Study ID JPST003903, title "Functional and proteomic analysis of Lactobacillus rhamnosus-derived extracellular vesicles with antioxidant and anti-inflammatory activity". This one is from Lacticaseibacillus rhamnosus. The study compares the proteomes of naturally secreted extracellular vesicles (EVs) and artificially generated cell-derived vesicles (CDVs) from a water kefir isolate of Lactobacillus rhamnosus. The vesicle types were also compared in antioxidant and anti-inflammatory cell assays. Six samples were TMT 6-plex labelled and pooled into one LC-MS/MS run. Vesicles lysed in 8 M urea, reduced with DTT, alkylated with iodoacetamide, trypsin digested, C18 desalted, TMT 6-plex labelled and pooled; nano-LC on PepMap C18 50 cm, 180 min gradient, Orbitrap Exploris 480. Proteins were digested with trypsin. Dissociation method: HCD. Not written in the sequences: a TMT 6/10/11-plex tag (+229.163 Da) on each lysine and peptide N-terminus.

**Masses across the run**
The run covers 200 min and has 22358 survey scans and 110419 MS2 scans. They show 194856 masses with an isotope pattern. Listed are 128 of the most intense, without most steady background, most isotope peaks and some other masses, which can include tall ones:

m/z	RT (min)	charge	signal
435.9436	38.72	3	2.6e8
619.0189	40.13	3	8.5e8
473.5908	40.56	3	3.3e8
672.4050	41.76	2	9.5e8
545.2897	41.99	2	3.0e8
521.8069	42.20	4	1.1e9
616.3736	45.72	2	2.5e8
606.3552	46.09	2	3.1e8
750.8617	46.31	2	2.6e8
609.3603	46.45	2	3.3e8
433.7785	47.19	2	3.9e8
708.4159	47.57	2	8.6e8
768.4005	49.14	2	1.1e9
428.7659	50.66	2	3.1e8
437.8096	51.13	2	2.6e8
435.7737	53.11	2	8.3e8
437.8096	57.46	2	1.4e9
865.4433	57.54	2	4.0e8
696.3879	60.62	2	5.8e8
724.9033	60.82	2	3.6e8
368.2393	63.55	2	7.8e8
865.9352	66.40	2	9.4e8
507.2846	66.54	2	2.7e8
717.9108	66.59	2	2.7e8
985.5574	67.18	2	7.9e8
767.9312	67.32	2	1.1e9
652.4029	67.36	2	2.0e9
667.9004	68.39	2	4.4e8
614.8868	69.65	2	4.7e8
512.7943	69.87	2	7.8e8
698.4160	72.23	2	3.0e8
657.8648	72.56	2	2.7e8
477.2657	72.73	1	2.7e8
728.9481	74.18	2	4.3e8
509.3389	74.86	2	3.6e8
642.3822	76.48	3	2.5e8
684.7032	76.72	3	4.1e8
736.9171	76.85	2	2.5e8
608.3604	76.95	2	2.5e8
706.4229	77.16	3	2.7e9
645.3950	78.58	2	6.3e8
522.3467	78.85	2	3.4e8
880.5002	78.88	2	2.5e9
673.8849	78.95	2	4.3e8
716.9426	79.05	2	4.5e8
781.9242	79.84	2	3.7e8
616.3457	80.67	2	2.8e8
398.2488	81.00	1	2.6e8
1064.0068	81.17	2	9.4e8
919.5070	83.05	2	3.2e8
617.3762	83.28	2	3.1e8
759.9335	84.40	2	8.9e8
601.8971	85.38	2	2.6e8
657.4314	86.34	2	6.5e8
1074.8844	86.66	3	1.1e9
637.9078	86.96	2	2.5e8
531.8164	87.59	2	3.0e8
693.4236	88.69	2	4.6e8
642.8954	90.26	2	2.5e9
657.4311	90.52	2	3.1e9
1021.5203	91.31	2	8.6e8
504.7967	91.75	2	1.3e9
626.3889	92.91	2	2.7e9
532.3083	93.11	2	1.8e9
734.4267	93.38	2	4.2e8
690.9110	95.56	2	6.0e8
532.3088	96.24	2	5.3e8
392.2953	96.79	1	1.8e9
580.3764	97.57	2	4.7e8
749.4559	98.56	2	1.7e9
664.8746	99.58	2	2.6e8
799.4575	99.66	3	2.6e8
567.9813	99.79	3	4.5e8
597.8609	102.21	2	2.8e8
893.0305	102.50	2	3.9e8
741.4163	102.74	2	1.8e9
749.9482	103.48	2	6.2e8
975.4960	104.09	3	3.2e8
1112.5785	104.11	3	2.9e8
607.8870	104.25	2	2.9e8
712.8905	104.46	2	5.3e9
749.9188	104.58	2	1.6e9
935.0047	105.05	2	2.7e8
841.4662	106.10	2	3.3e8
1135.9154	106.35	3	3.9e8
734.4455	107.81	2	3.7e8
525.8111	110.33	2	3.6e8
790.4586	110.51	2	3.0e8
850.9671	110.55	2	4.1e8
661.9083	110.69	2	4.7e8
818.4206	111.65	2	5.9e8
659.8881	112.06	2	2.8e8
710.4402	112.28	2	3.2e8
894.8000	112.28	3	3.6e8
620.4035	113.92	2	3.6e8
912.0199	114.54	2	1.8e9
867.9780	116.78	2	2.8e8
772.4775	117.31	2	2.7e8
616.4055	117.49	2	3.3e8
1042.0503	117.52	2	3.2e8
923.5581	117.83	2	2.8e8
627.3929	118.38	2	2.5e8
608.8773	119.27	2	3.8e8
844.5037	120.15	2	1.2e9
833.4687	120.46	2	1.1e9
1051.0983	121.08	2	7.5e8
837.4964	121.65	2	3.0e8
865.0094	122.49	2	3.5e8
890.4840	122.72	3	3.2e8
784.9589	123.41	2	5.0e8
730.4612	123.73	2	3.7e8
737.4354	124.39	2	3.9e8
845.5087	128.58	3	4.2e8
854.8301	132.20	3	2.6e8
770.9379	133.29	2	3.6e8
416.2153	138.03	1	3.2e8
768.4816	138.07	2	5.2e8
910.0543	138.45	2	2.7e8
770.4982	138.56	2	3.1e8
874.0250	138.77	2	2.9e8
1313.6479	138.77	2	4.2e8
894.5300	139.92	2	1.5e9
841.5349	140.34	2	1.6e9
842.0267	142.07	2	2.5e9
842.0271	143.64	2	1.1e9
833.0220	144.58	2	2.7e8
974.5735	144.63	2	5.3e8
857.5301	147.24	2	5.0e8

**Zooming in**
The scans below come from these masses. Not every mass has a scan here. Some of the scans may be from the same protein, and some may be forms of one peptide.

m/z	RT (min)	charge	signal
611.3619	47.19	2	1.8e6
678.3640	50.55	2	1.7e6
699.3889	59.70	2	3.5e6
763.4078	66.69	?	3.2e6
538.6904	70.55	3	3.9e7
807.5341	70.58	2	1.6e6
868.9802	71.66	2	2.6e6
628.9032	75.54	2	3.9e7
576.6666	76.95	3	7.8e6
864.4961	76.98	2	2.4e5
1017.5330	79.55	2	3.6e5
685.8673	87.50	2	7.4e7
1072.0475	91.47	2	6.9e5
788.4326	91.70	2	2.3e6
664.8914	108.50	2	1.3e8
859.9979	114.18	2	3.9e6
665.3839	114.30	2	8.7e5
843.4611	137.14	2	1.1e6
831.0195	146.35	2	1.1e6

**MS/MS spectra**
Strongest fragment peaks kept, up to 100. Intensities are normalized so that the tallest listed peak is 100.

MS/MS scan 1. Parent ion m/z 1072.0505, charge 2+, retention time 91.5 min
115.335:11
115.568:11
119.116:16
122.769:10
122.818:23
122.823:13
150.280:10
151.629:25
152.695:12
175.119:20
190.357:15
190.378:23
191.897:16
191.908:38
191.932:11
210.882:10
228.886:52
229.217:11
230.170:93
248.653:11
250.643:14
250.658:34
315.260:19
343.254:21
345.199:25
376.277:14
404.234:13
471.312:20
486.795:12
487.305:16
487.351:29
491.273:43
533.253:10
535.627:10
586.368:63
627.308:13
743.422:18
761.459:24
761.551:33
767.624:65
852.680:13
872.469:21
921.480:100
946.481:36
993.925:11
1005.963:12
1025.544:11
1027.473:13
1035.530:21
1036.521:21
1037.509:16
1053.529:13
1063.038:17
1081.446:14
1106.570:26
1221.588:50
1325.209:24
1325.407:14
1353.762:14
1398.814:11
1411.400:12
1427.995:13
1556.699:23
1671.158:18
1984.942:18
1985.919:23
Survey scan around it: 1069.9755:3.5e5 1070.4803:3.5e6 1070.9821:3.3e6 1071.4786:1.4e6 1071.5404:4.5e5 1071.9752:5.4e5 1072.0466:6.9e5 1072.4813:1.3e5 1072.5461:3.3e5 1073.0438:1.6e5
Sequence: IQGSQEYAN(deam)GYDVQIAR picked at isotope +1
How sure: 90%
Could also be: -
Protein: ABC transporter permease subunit (BWR10_13965, A0A1Y0DXC2)
Fragment matches: 175.119 y1, 230.170 whole tag, 315.260 a1, 343.254 b1, 471.312 b2, 487.305 y4, 586.368 y5, 743.422 b5, 872.469 b6, 921.480 y8, 1035.530 b7, 1106.570 b8, 1221.588 b9, 1556.699 b12

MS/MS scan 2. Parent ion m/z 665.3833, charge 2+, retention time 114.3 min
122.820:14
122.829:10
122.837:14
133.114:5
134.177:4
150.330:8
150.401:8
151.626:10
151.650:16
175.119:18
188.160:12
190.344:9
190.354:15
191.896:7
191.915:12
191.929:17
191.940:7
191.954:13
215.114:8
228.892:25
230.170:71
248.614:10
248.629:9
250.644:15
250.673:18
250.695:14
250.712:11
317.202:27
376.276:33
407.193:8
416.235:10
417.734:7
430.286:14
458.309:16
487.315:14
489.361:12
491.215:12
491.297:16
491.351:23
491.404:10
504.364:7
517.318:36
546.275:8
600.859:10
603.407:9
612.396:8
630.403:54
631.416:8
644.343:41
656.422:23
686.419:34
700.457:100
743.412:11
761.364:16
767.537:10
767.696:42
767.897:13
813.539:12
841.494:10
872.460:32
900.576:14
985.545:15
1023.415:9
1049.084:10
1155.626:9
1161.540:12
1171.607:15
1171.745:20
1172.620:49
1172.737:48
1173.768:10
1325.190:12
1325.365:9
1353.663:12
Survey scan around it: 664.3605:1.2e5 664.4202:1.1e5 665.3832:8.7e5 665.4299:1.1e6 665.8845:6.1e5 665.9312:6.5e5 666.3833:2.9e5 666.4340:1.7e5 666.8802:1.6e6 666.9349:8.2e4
Sequence: GQ(deam)LDVELLGR
How sure: 70%
Could also be: something else, 30%
Protein: Glucose-1-phosphate thymidylyltransferase (rmlA, Q58Z18), if the peptide is right
Fragment matches: 175.119 y1, 215.114 y2-NH3, 230.170 whole tag, 416.235 b2, 458.309 y4, 644.343 b4, 686.419 y6, 743.412 b5, 872.460 b6, 985.545 b7, 1155.626 b9

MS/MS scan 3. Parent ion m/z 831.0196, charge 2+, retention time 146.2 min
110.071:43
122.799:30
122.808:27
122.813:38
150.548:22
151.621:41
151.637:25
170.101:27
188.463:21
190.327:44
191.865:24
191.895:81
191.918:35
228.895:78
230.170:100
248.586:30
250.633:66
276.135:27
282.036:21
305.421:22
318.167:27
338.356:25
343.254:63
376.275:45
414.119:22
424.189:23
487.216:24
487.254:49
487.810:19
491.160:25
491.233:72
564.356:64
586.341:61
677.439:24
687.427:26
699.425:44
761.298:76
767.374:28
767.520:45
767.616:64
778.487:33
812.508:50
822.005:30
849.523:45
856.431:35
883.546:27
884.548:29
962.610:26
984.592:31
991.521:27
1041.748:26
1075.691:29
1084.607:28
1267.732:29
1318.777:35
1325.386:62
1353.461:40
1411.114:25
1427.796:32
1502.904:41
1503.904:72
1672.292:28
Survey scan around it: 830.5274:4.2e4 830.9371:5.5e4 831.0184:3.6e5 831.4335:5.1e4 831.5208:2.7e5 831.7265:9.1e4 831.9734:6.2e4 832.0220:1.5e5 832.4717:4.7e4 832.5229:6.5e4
Sequence: INELLATISTK
How sure: 99%
Could also be: -
Protein: ABC transporter permease subunit (BWR10_13965, A0A1Y0DXC2)
Fragment matches: 230.170 whole tag, 343.254 b1, 376.275 y1, 564.356 y3, 586.341 b3, 677.439 y4, 699.425 b4, 778.487 y5, 812.508 b5, 822.005 p-H2O^2, 849.523 y6, 883.546 b6, 884.548 b6 13C, 962.610 y7, 984.592 b7, 1075.691 y8, 1318.777 y10

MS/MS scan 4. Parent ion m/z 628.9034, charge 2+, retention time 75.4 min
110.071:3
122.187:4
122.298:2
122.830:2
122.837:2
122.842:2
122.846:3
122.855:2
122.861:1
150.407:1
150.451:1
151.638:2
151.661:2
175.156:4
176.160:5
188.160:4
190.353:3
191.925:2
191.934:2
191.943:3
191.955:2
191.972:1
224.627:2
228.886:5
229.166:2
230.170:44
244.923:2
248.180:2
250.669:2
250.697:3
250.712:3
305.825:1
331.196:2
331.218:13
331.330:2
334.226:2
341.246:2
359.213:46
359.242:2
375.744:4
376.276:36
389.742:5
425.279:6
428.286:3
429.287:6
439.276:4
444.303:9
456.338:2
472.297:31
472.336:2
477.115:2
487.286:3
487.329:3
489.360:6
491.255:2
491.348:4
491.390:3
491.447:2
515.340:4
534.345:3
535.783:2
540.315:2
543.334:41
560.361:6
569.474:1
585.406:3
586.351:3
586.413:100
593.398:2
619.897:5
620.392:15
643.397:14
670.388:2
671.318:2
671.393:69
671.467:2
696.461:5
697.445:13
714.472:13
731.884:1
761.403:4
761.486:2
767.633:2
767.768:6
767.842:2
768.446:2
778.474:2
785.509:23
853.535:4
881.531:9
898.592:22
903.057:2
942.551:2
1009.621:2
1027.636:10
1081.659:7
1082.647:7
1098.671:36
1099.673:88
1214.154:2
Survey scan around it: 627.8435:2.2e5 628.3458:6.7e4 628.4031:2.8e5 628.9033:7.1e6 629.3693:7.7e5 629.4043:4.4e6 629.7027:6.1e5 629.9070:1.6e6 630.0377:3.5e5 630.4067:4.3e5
Sequence: ELAQPLK
How sure: 99%
Could also be: -
Protein: Glucose-1-phosphate thymidylyltransferase (rmlA, Q58Z18)
Fragment matches: 230.170 whole tag, 331.218 a1, 359.213 b1, 376.276 y1, 444.303 a2, 472.297 b2, 472.336 y2-NH3, 489.360 y2, 515.340 a3, 543.334 b3, 586.413 y3, 619.897 p-H2O^2, 620.392 p-NH3^2, 643.397 a4, 671.393 b4, 696.461 y4-H2O, 697.445 y4-NH3, 714.472 y4, 768.446 b5, 785.509 y5, 853.535 a6, 881.531 b6, 898.592 y6

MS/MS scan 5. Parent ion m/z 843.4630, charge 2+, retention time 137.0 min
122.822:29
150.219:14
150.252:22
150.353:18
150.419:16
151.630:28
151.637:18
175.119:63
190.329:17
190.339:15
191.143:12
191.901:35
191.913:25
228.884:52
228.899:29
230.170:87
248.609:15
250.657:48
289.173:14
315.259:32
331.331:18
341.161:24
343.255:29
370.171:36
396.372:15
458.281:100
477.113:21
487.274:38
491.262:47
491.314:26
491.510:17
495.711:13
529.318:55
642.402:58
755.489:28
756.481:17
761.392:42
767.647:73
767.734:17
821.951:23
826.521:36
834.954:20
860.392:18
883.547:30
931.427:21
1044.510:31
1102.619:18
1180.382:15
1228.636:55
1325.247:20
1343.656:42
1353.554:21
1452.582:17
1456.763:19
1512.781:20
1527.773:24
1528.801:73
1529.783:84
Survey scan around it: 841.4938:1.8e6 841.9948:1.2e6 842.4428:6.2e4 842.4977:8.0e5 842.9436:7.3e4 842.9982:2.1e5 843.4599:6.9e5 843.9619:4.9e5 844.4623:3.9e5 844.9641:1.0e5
Sequence: IDAIIAGMSPTPDR
How sure: 99%
Could also be: -
Protein: ABC transporter permease subunit (BWR10_13965, A0A1Y0DXC2)
Fragment matches: 175.119 y1, 230.170 whole tag, 315.259 a1, 343.255 b1, 370.171 y3-NH3, 458.281 b2, 529.318 b3, 642.402 b4, 755.489 b5, 826.521 b6, 834.954 p-NH3^2, 860.392 y8, 883.547 b7, 931.427 y9, 1044.510 y10, 1228.636 y12, 1343.656 y13

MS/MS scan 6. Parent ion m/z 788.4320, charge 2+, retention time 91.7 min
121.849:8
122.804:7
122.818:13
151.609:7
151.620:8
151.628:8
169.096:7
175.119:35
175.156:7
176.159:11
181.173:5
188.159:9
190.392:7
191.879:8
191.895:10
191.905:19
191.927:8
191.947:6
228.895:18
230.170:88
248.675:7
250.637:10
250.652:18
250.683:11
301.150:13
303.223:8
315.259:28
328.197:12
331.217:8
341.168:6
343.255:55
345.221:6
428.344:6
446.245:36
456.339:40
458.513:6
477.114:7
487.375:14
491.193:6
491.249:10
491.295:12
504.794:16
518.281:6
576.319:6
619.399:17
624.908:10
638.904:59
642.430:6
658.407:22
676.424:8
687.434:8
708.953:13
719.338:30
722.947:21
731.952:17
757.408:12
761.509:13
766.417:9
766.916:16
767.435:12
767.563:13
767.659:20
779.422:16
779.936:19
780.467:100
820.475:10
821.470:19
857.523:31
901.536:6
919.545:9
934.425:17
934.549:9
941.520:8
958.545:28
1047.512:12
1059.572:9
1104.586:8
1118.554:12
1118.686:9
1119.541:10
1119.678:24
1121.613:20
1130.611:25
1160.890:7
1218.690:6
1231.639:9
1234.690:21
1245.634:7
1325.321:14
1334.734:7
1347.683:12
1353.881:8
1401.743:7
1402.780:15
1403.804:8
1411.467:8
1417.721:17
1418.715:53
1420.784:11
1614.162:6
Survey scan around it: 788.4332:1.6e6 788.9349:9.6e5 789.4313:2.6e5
Sequence: TDASDTNLAIGLR
How sure: 99%
Could also be: -
Protein: ABC transporter permease subunit (BWR10_13965, A0A1Y0DXC2)
Fragment matches: 175.119 y1, 230.170 whole tag, 303.223 a1, 328.197 y3-NH3, 331.217 b1, 345.221 y3, 446.245 b2, 642.430 y6, 719.338 b5, 779.422 p-H2O^2, 857.523 y8, 934.425 b7, 1047.512 b8, 1059.572 y10, 1118.554 b9, 1130.611 y11, 1231.639 b10, 1245.634 y12, 1401.743 b12

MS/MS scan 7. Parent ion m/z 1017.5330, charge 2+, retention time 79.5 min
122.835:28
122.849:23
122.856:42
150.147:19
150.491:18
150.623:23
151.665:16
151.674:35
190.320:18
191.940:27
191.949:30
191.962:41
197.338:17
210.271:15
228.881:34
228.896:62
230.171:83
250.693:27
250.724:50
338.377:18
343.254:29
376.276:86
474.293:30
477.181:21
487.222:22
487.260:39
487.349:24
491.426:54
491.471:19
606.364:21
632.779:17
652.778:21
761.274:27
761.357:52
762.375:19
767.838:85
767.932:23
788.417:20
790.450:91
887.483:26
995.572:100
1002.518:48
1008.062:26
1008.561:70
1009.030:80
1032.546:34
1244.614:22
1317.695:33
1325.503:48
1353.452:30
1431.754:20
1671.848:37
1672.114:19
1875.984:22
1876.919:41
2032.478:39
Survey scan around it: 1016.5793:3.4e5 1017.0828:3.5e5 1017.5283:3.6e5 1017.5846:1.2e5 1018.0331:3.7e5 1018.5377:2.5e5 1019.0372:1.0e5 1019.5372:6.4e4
Sequence: LMNEAVDNQPSTEK
How sure: 99%
Could also be: -
Protein: ABC transporter permease subunit (BWR10_13965, A0A1Y0DXC2)
Fragment matches: 230.171 whole tag, 343.254 b1, 376.276 y1, 474.293 b2, 606.364 y3, 788.417 b5, 790.450 y5, 887.483 b6, 1002.518 b7, 1009.030 p-NH3^2, 1032.546 y7, 1244.614 b9, 1317.695 y10

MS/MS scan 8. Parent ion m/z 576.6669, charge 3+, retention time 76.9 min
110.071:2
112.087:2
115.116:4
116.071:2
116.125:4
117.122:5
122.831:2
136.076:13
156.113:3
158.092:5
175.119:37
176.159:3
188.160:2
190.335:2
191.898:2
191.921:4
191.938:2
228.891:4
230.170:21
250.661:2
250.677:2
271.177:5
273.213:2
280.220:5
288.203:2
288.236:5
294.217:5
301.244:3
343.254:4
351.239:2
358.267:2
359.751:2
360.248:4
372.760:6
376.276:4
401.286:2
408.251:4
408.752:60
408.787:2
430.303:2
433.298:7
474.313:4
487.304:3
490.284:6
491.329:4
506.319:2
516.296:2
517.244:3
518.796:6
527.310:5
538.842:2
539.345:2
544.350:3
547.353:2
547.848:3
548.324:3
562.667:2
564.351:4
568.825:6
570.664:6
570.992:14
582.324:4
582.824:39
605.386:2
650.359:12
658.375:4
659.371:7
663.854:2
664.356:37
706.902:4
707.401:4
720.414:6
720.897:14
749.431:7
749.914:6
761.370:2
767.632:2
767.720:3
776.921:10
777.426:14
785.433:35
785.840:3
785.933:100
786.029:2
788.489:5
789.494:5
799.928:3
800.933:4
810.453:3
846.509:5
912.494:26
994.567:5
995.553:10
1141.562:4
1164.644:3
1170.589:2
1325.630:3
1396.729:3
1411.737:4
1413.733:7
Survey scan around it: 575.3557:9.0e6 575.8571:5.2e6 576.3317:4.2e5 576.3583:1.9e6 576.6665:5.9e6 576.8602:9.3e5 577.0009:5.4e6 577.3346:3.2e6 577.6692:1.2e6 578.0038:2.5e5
Sequence: KNDYGQYILR
How sure: 99%
Could also be: -
Protein: Glucose-1-phosphate thymidylyltransferase (rmlA, Q58Z18)
Fragment matches: 112.087 imm. R-NH3, 136.076 imm. Y, 158.092 y1-NH3, 175.119 y1, 230.170 whole tag, 271.177 y2-NH3, 288.203 y2, 294.217 b1^2, 351.239 b2^2, 401.286 y3, 408.752 b3^2, 490.284 b4^2, 518.796 b5^2, 564.351 y4, 570.664 p-H2O^3, 570.992 p-NH3^3, 582.824 b6^2, 664.356 b7^2, 720.897 b8^2, 749.431 y6, 912.494 y7, 1141.562 y9, 1164.644 b6

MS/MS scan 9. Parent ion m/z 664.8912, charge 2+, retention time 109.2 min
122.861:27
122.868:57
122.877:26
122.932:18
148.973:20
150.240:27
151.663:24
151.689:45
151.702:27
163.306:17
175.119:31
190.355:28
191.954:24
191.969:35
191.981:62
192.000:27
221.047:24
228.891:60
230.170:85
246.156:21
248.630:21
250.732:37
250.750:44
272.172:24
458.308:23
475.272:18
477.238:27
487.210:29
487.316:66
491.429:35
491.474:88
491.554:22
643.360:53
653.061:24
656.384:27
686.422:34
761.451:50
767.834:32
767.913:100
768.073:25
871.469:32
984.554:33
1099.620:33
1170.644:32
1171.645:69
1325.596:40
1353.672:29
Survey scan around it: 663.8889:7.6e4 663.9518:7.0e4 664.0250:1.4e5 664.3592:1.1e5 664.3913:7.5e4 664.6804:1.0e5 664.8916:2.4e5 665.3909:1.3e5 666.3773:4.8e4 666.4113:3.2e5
Sequence: GQLDVELLGR
How sure: 60%
Could also be: something else, 40%
Protein: Glucose-1-phosphate thymidylyltransferase (rmlA, Q58Z18), if the peptide is right
Fragment matches: 175.119 y1, 230.170 whole tag, 458.308 y4, 643.360 b4, 686.422 y6, 871.469 b6, 984.554 b7

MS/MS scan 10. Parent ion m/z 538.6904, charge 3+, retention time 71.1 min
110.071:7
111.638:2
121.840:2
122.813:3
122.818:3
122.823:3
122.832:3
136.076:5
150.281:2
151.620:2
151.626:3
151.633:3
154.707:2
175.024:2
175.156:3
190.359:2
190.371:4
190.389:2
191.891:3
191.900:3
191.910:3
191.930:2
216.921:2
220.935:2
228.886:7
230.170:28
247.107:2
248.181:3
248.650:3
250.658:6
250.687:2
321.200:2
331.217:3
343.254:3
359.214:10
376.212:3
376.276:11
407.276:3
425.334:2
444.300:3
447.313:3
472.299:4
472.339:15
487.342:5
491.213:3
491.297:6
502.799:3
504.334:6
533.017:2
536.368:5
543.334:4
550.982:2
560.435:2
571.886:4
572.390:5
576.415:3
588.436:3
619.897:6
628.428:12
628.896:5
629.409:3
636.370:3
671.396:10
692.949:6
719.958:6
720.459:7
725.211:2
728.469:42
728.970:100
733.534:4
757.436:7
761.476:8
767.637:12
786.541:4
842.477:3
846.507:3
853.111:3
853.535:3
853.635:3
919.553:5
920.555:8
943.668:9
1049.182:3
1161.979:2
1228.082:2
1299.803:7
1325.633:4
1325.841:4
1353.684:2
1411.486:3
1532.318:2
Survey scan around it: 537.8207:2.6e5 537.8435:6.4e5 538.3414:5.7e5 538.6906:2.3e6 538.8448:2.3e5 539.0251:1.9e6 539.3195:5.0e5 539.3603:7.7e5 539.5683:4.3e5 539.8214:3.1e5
Relative to scan 4, this peptide measures about 357.26 Da heavier. The peaks in common include that scan's b1, b2, b3, b4 and y1. Moved by the same mass: scan 4's y3 to 943.668 (y4 here).
Sequence: ELAQPLKK
How sure: 99%
Could also be: -
Protein: Glucose-1-phosphate thymidylyltransferase (rmlA, Q58Z18)
Fragment matches: 230.170 whole tag, 331.217 a1, 359.214 b1, 376.276 y1, 444.300 a2, 472.299 b2, 472.339 y4^2, 533.017 p-NH3^3, 536.368 y5^2, 543.334 b3, 571.886 y6^2, 572.390 y6^2 13C, 619.897 b7^2, 628.428 y7^2, 671.396 b4, 733.534 y2, 943.668 y4

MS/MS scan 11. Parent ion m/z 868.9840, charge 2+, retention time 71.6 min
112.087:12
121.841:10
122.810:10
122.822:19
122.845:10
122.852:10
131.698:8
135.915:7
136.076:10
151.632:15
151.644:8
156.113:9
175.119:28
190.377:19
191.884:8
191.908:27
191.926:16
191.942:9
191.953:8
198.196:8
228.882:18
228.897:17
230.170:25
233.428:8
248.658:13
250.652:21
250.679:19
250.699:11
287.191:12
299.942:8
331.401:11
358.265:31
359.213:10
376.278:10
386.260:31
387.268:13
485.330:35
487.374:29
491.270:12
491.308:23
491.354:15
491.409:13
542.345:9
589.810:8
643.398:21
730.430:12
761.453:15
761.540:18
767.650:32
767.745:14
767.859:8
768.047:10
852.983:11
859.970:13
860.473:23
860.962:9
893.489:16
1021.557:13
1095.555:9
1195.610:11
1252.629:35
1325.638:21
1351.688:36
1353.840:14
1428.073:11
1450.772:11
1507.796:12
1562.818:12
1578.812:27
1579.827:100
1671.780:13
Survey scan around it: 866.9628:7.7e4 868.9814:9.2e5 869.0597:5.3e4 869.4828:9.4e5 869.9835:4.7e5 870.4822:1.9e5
Sequence: GVVGTSYQQNSVIR
How sure: 99%
Could also be: -
Protein: GAF domain-containing protein (HWN39_01925, A0A7Y7QEH4)
Fragment matches: 112.087 imm. R-NH3, 136.076 imm. Y, 175.119 y1, 230.170 whole tag, 287.191 b1, 358.265 a2, 386.260 b2, 387.268 y3, 485.330 b3, 542.345 b4, 643.398 b5, 730.430 b6, 859.970 p-H2O^2, 860.473 p-NH3^2, 893.489 b7, 1021.557 b8, 1195.610 y10, 1252.629 y11, 1351.688 y12, 1450.772 y13, 1562.818 b13

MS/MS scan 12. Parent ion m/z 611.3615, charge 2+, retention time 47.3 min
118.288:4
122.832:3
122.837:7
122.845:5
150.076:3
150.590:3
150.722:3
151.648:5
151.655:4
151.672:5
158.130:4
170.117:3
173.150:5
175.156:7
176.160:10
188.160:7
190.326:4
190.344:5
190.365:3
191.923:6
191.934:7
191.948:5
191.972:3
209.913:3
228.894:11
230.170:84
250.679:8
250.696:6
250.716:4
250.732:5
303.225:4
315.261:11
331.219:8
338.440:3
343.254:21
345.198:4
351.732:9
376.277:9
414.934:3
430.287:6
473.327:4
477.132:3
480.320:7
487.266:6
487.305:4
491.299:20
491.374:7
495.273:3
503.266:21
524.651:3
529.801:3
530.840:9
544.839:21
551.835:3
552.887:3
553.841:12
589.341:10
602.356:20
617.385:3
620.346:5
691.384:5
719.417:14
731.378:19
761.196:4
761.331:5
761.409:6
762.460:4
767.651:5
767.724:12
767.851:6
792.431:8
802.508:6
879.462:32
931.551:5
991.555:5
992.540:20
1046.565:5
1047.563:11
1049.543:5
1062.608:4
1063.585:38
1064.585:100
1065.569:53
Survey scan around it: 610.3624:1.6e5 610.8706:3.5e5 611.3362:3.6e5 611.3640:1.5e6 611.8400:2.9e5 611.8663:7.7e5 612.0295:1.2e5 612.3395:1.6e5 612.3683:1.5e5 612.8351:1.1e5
Sequence: ISTAKED
How sure: 90%
Could also be: -
Protein: ABC transporter permease subunit (BWR10_13965, A0A1Y0DXC2)
Fragment matches: 230.170 whole tag, 315.261 a1, 343.254 b1, 430.287 b2, 480.320 b5^2, 544.839 b6^2, 602.356 p-H2O^2, 620.346 y3, 691.384 y4, 792.431 y5, 879.462 y6

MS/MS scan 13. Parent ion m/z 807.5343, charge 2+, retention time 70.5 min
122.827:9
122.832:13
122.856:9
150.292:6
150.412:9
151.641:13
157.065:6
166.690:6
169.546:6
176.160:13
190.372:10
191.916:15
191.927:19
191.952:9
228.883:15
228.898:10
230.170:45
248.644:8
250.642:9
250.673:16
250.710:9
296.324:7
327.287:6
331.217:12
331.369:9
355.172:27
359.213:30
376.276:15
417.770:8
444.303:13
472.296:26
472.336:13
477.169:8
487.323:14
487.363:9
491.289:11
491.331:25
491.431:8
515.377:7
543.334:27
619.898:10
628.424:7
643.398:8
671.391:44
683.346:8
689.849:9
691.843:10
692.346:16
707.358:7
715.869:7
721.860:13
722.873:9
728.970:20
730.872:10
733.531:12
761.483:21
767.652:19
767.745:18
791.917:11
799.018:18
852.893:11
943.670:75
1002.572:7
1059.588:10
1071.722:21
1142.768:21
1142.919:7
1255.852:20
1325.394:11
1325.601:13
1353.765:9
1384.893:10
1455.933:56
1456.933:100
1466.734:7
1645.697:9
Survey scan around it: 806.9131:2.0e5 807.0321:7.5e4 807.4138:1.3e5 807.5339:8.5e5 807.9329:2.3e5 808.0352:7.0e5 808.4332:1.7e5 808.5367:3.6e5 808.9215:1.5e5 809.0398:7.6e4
Same neutral mass as scan 10, at another charge. Recurring here: that scan's b3, b4, b7^2, y1, y2, y4, y4^2 and y7^2.
Sequence: ELAQPLKK
How sure: 99%
Could also be: -
Protein: Glucose-1-phosphate thymidylyltransferase (rmlA, Q58Z18)
Fragment matches: 230.170 whole tag, 331.217 a1, 359.213 b1, 376.276 y1, 444.303 a2, 472.296 b2, 472.336 y4^2, 543.334 b3, 619.898 b7^2, 628.424 y7^2, 643.398 a4, 671.391 b4, 733.531 y2, 799.018 p-NH3^2, 943.670 y4, 1071.722 y5, 1142.768 y6, 1255.852 y7

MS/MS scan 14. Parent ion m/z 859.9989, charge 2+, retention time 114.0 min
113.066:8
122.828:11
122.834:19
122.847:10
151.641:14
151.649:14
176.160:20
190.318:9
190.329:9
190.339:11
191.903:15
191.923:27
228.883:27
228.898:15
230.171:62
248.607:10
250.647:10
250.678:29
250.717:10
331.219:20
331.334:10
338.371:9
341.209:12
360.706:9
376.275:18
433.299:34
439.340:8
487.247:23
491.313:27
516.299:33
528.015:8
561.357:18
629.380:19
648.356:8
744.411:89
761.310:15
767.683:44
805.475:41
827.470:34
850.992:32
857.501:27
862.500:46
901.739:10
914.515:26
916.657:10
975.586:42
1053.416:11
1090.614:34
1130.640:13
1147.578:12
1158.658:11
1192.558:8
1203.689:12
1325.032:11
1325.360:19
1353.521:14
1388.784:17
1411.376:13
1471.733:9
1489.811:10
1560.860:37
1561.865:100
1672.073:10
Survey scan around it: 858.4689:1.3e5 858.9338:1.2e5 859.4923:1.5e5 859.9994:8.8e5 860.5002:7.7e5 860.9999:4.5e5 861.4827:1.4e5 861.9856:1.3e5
Sequence: TGQLDLGPFQGK
How sure: 99%
Could also be: -
Protein: GAF domain-containing protein (HWN39_01925, A0A7Y7QEH4)
Fragment matches: 230.171 whole tag, 331.219 b1, 376.275 y1, 433.299 y2, 516.299 b3, 561.357 y3, 629.380 b4, 744.411 b5, 805.475 y5, 850.992 p-H2O^2, 857.501 b6, 862.500 y6, 914.515 b7, 975.586 y7, 1090.614 y8, 1203.689 y9, 1388.784 y11

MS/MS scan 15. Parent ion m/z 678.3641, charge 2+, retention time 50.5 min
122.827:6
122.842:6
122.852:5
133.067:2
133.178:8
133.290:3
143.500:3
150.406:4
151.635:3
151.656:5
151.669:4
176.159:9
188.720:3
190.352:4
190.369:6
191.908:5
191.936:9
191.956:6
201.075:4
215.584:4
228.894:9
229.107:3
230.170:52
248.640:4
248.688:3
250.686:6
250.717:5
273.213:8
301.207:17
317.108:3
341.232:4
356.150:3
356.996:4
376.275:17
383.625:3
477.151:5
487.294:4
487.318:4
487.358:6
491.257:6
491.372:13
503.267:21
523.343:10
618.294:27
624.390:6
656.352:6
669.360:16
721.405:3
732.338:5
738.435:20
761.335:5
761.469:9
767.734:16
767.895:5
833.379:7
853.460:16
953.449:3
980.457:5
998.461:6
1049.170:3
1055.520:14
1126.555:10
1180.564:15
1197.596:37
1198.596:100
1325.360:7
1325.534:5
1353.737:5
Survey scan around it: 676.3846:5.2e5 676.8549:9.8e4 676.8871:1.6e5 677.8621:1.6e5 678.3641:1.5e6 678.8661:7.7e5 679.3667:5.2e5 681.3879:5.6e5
Sequence: ASDDNTFK
How sure: 99%
Could also be: -
Protein: ABC transporter permease subunit (BWR10_13965, A0A1Y0DXC2)
Fragment matches: 230.170 whole tag, 273.213 a1, 301.207 b1, 376.275 y1, 503.267 b3, 523.343 y2, 618.294 b4, 624.390 y3, 669.360 p-H2O^2, 721.405 y4-NH3, 732.338 b5, 738.435 y4, 833.379 b6, 853.460 y5, 980.457 b7, 1055.520 y7

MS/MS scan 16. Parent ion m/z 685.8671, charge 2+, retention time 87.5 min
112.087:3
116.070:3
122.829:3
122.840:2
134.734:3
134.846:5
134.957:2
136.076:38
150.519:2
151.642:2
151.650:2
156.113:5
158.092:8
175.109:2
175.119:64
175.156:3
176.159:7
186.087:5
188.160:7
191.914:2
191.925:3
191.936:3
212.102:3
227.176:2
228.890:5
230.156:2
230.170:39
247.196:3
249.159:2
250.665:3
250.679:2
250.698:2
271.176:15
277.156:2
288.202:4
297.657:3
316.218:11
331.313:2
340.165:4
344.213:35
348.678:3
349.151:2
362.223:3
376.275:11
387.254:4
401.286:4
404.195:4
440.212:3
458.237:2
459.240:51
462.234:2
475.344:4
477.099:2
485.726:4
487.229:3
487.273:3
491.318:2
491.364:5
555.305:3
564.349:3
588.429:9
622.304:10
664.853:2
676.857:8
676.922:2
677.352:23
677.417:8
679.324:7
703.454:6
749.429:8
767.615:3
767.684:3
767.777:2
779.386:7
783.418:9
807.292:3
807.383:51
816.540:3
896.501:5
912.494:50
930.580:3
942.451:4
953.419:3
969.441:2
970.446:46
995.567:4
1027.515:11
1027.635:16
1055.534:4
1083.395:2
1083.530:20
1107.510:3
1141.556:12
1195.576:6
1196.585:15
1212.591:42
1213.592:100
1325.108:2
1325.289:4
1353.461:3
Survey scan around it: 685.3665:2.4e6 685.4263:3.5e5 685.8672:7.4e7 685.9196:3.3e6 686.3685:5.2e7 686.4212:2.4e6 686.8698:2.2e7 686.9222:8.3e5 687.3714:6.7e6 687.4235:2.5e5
Against scan 8, the neutral mass is about 357.26 Da lighter. Recurring here: that scan's y1, y2, y3, y4, y6 and y7. Shifted by that mass: scan 8's b6 to 807.383 (b5 here).
Sequence: NDYGQYILR
How sure: 99%
Could also be: -
Protein: Glucose-1-phosphate thymidylyltransferase (rmlA, Q58Z18)
Fragment matches: 112.087 imm. R-NH3, 136.076 imm. Y, 158.092 y1-NH3, 175.119 y1, 186.087 internal GQ, 227.176 internal IL, 230.170 whole tag, 249.159 internal YI-CO, 271.176 y2-NH3, 277.156 internal YI, 288.202 y2, 316.218 a1, 344.213 b1, 349.151 internal YGQ, 401.286 y3, 459.240 b2, 462.234 internal GQYI, 564.349 y4, 622.304 b3, 676.857 p-H2O^2, 677.352 p-NH3^2, 679.324 b4, 749.429 y6, 779.386 a5, 807.383 b5, 912.494 y7, 942.451 a6, 953.419 b6-NH3, 970.446 b6, 1027.515 y8, 1055.534 a7, 1083.530 b7
Likely co-fragmented peptide: NPNIDLVK, charge 2, m/z 685.92; its peaks: 376.275 y1, 475.344 y2, 555.305 b3, 588.429 y3, 703.454 y4, 783.418 b5, 816.540 y5, 896.501 b6, 930.580 y6, 995.567 b7, 1027.635 y7

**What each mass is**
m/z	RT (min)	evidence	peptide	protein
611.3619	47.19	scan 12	ISTAKED	ABC transporter permease subunit (A0A1Y0DXC2)
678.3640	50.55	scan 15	ASDDNTFK	ABC transporter permease subunit (A0A1Y0DXC2)
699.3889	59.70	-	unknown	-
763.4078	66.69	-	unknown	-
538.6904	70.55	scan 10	ELAQPLKK	rmlA
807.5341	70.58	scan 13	ELAQPLKK	rmlA
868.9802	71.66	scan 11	GVVGTSYQQNSVIR	GAF domain-containing protein (A0A7Y7QEH4)
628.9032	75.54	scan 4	ELAQPLK	rmlA
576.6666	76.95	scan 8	KNDYGQYILR	rmlA
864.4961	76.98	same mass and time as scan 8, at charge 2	KNDYGQYILR	rmlA
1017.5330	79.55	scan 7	LMNEAVDNQPSTEK	ABC transporter permease subunit (A0A1Y0DXC2)
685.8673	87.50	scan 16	NDYGQYILR	rmlA
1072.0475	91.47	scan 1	IQGSQEYAN(deam)GYDVQIAR picked at isotope +1	ABC transporter permease subunit (A0A1Y0DXC2)
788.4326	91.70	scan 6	TDASDTNLAIGLR	ABC transporter permease subunit (A0A1Y0DXC2)
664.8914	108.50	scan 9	GQLDVELLGR (uncertain)	rmlA, if the peptide is right
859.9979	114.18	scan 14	TGQLDLGPFQGK	GAF domain-containing protein (A0A7Y7QEH4)
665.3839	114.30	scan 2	GQ(deam)LDVELLGR (uncertain)	rmlA, if the peptide is right
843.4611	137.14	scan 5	IDAIIAGMSPTPDR	ABC transporter permease subunit (A0A1Y0DXC2)
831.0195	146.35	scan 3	INELLATISTK	ABC transporter permease subunit (A0A1Y0DXC2)

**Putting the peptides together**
- Scans 1, 3, 5, 6, 7, 12 and 15: 7 peptides of ABC transporter permease subunit (BWR10_13965, A0A1Y0DXC2). These scans cover residues 34-41, 65-81, 110-123, 234-246, 255-265, 270-283 and 529-535 of its 535 residues.
- Scans 4, 8, 10, 13 and 16: 4 peptides of Glucose-1-phosphate thymidylyltransferase (rmlA, Q58Z18). These scans cover residues 268-284 of its 290 residues. Scans 2 and 9 may belong here too.
- Scans 11 and 14: 2 peptides of GAF domain-containing protein (HWN39_01925, A0A7Y7QEH4). These scans cover residues 52-63 and 74-87 of its 160 residues.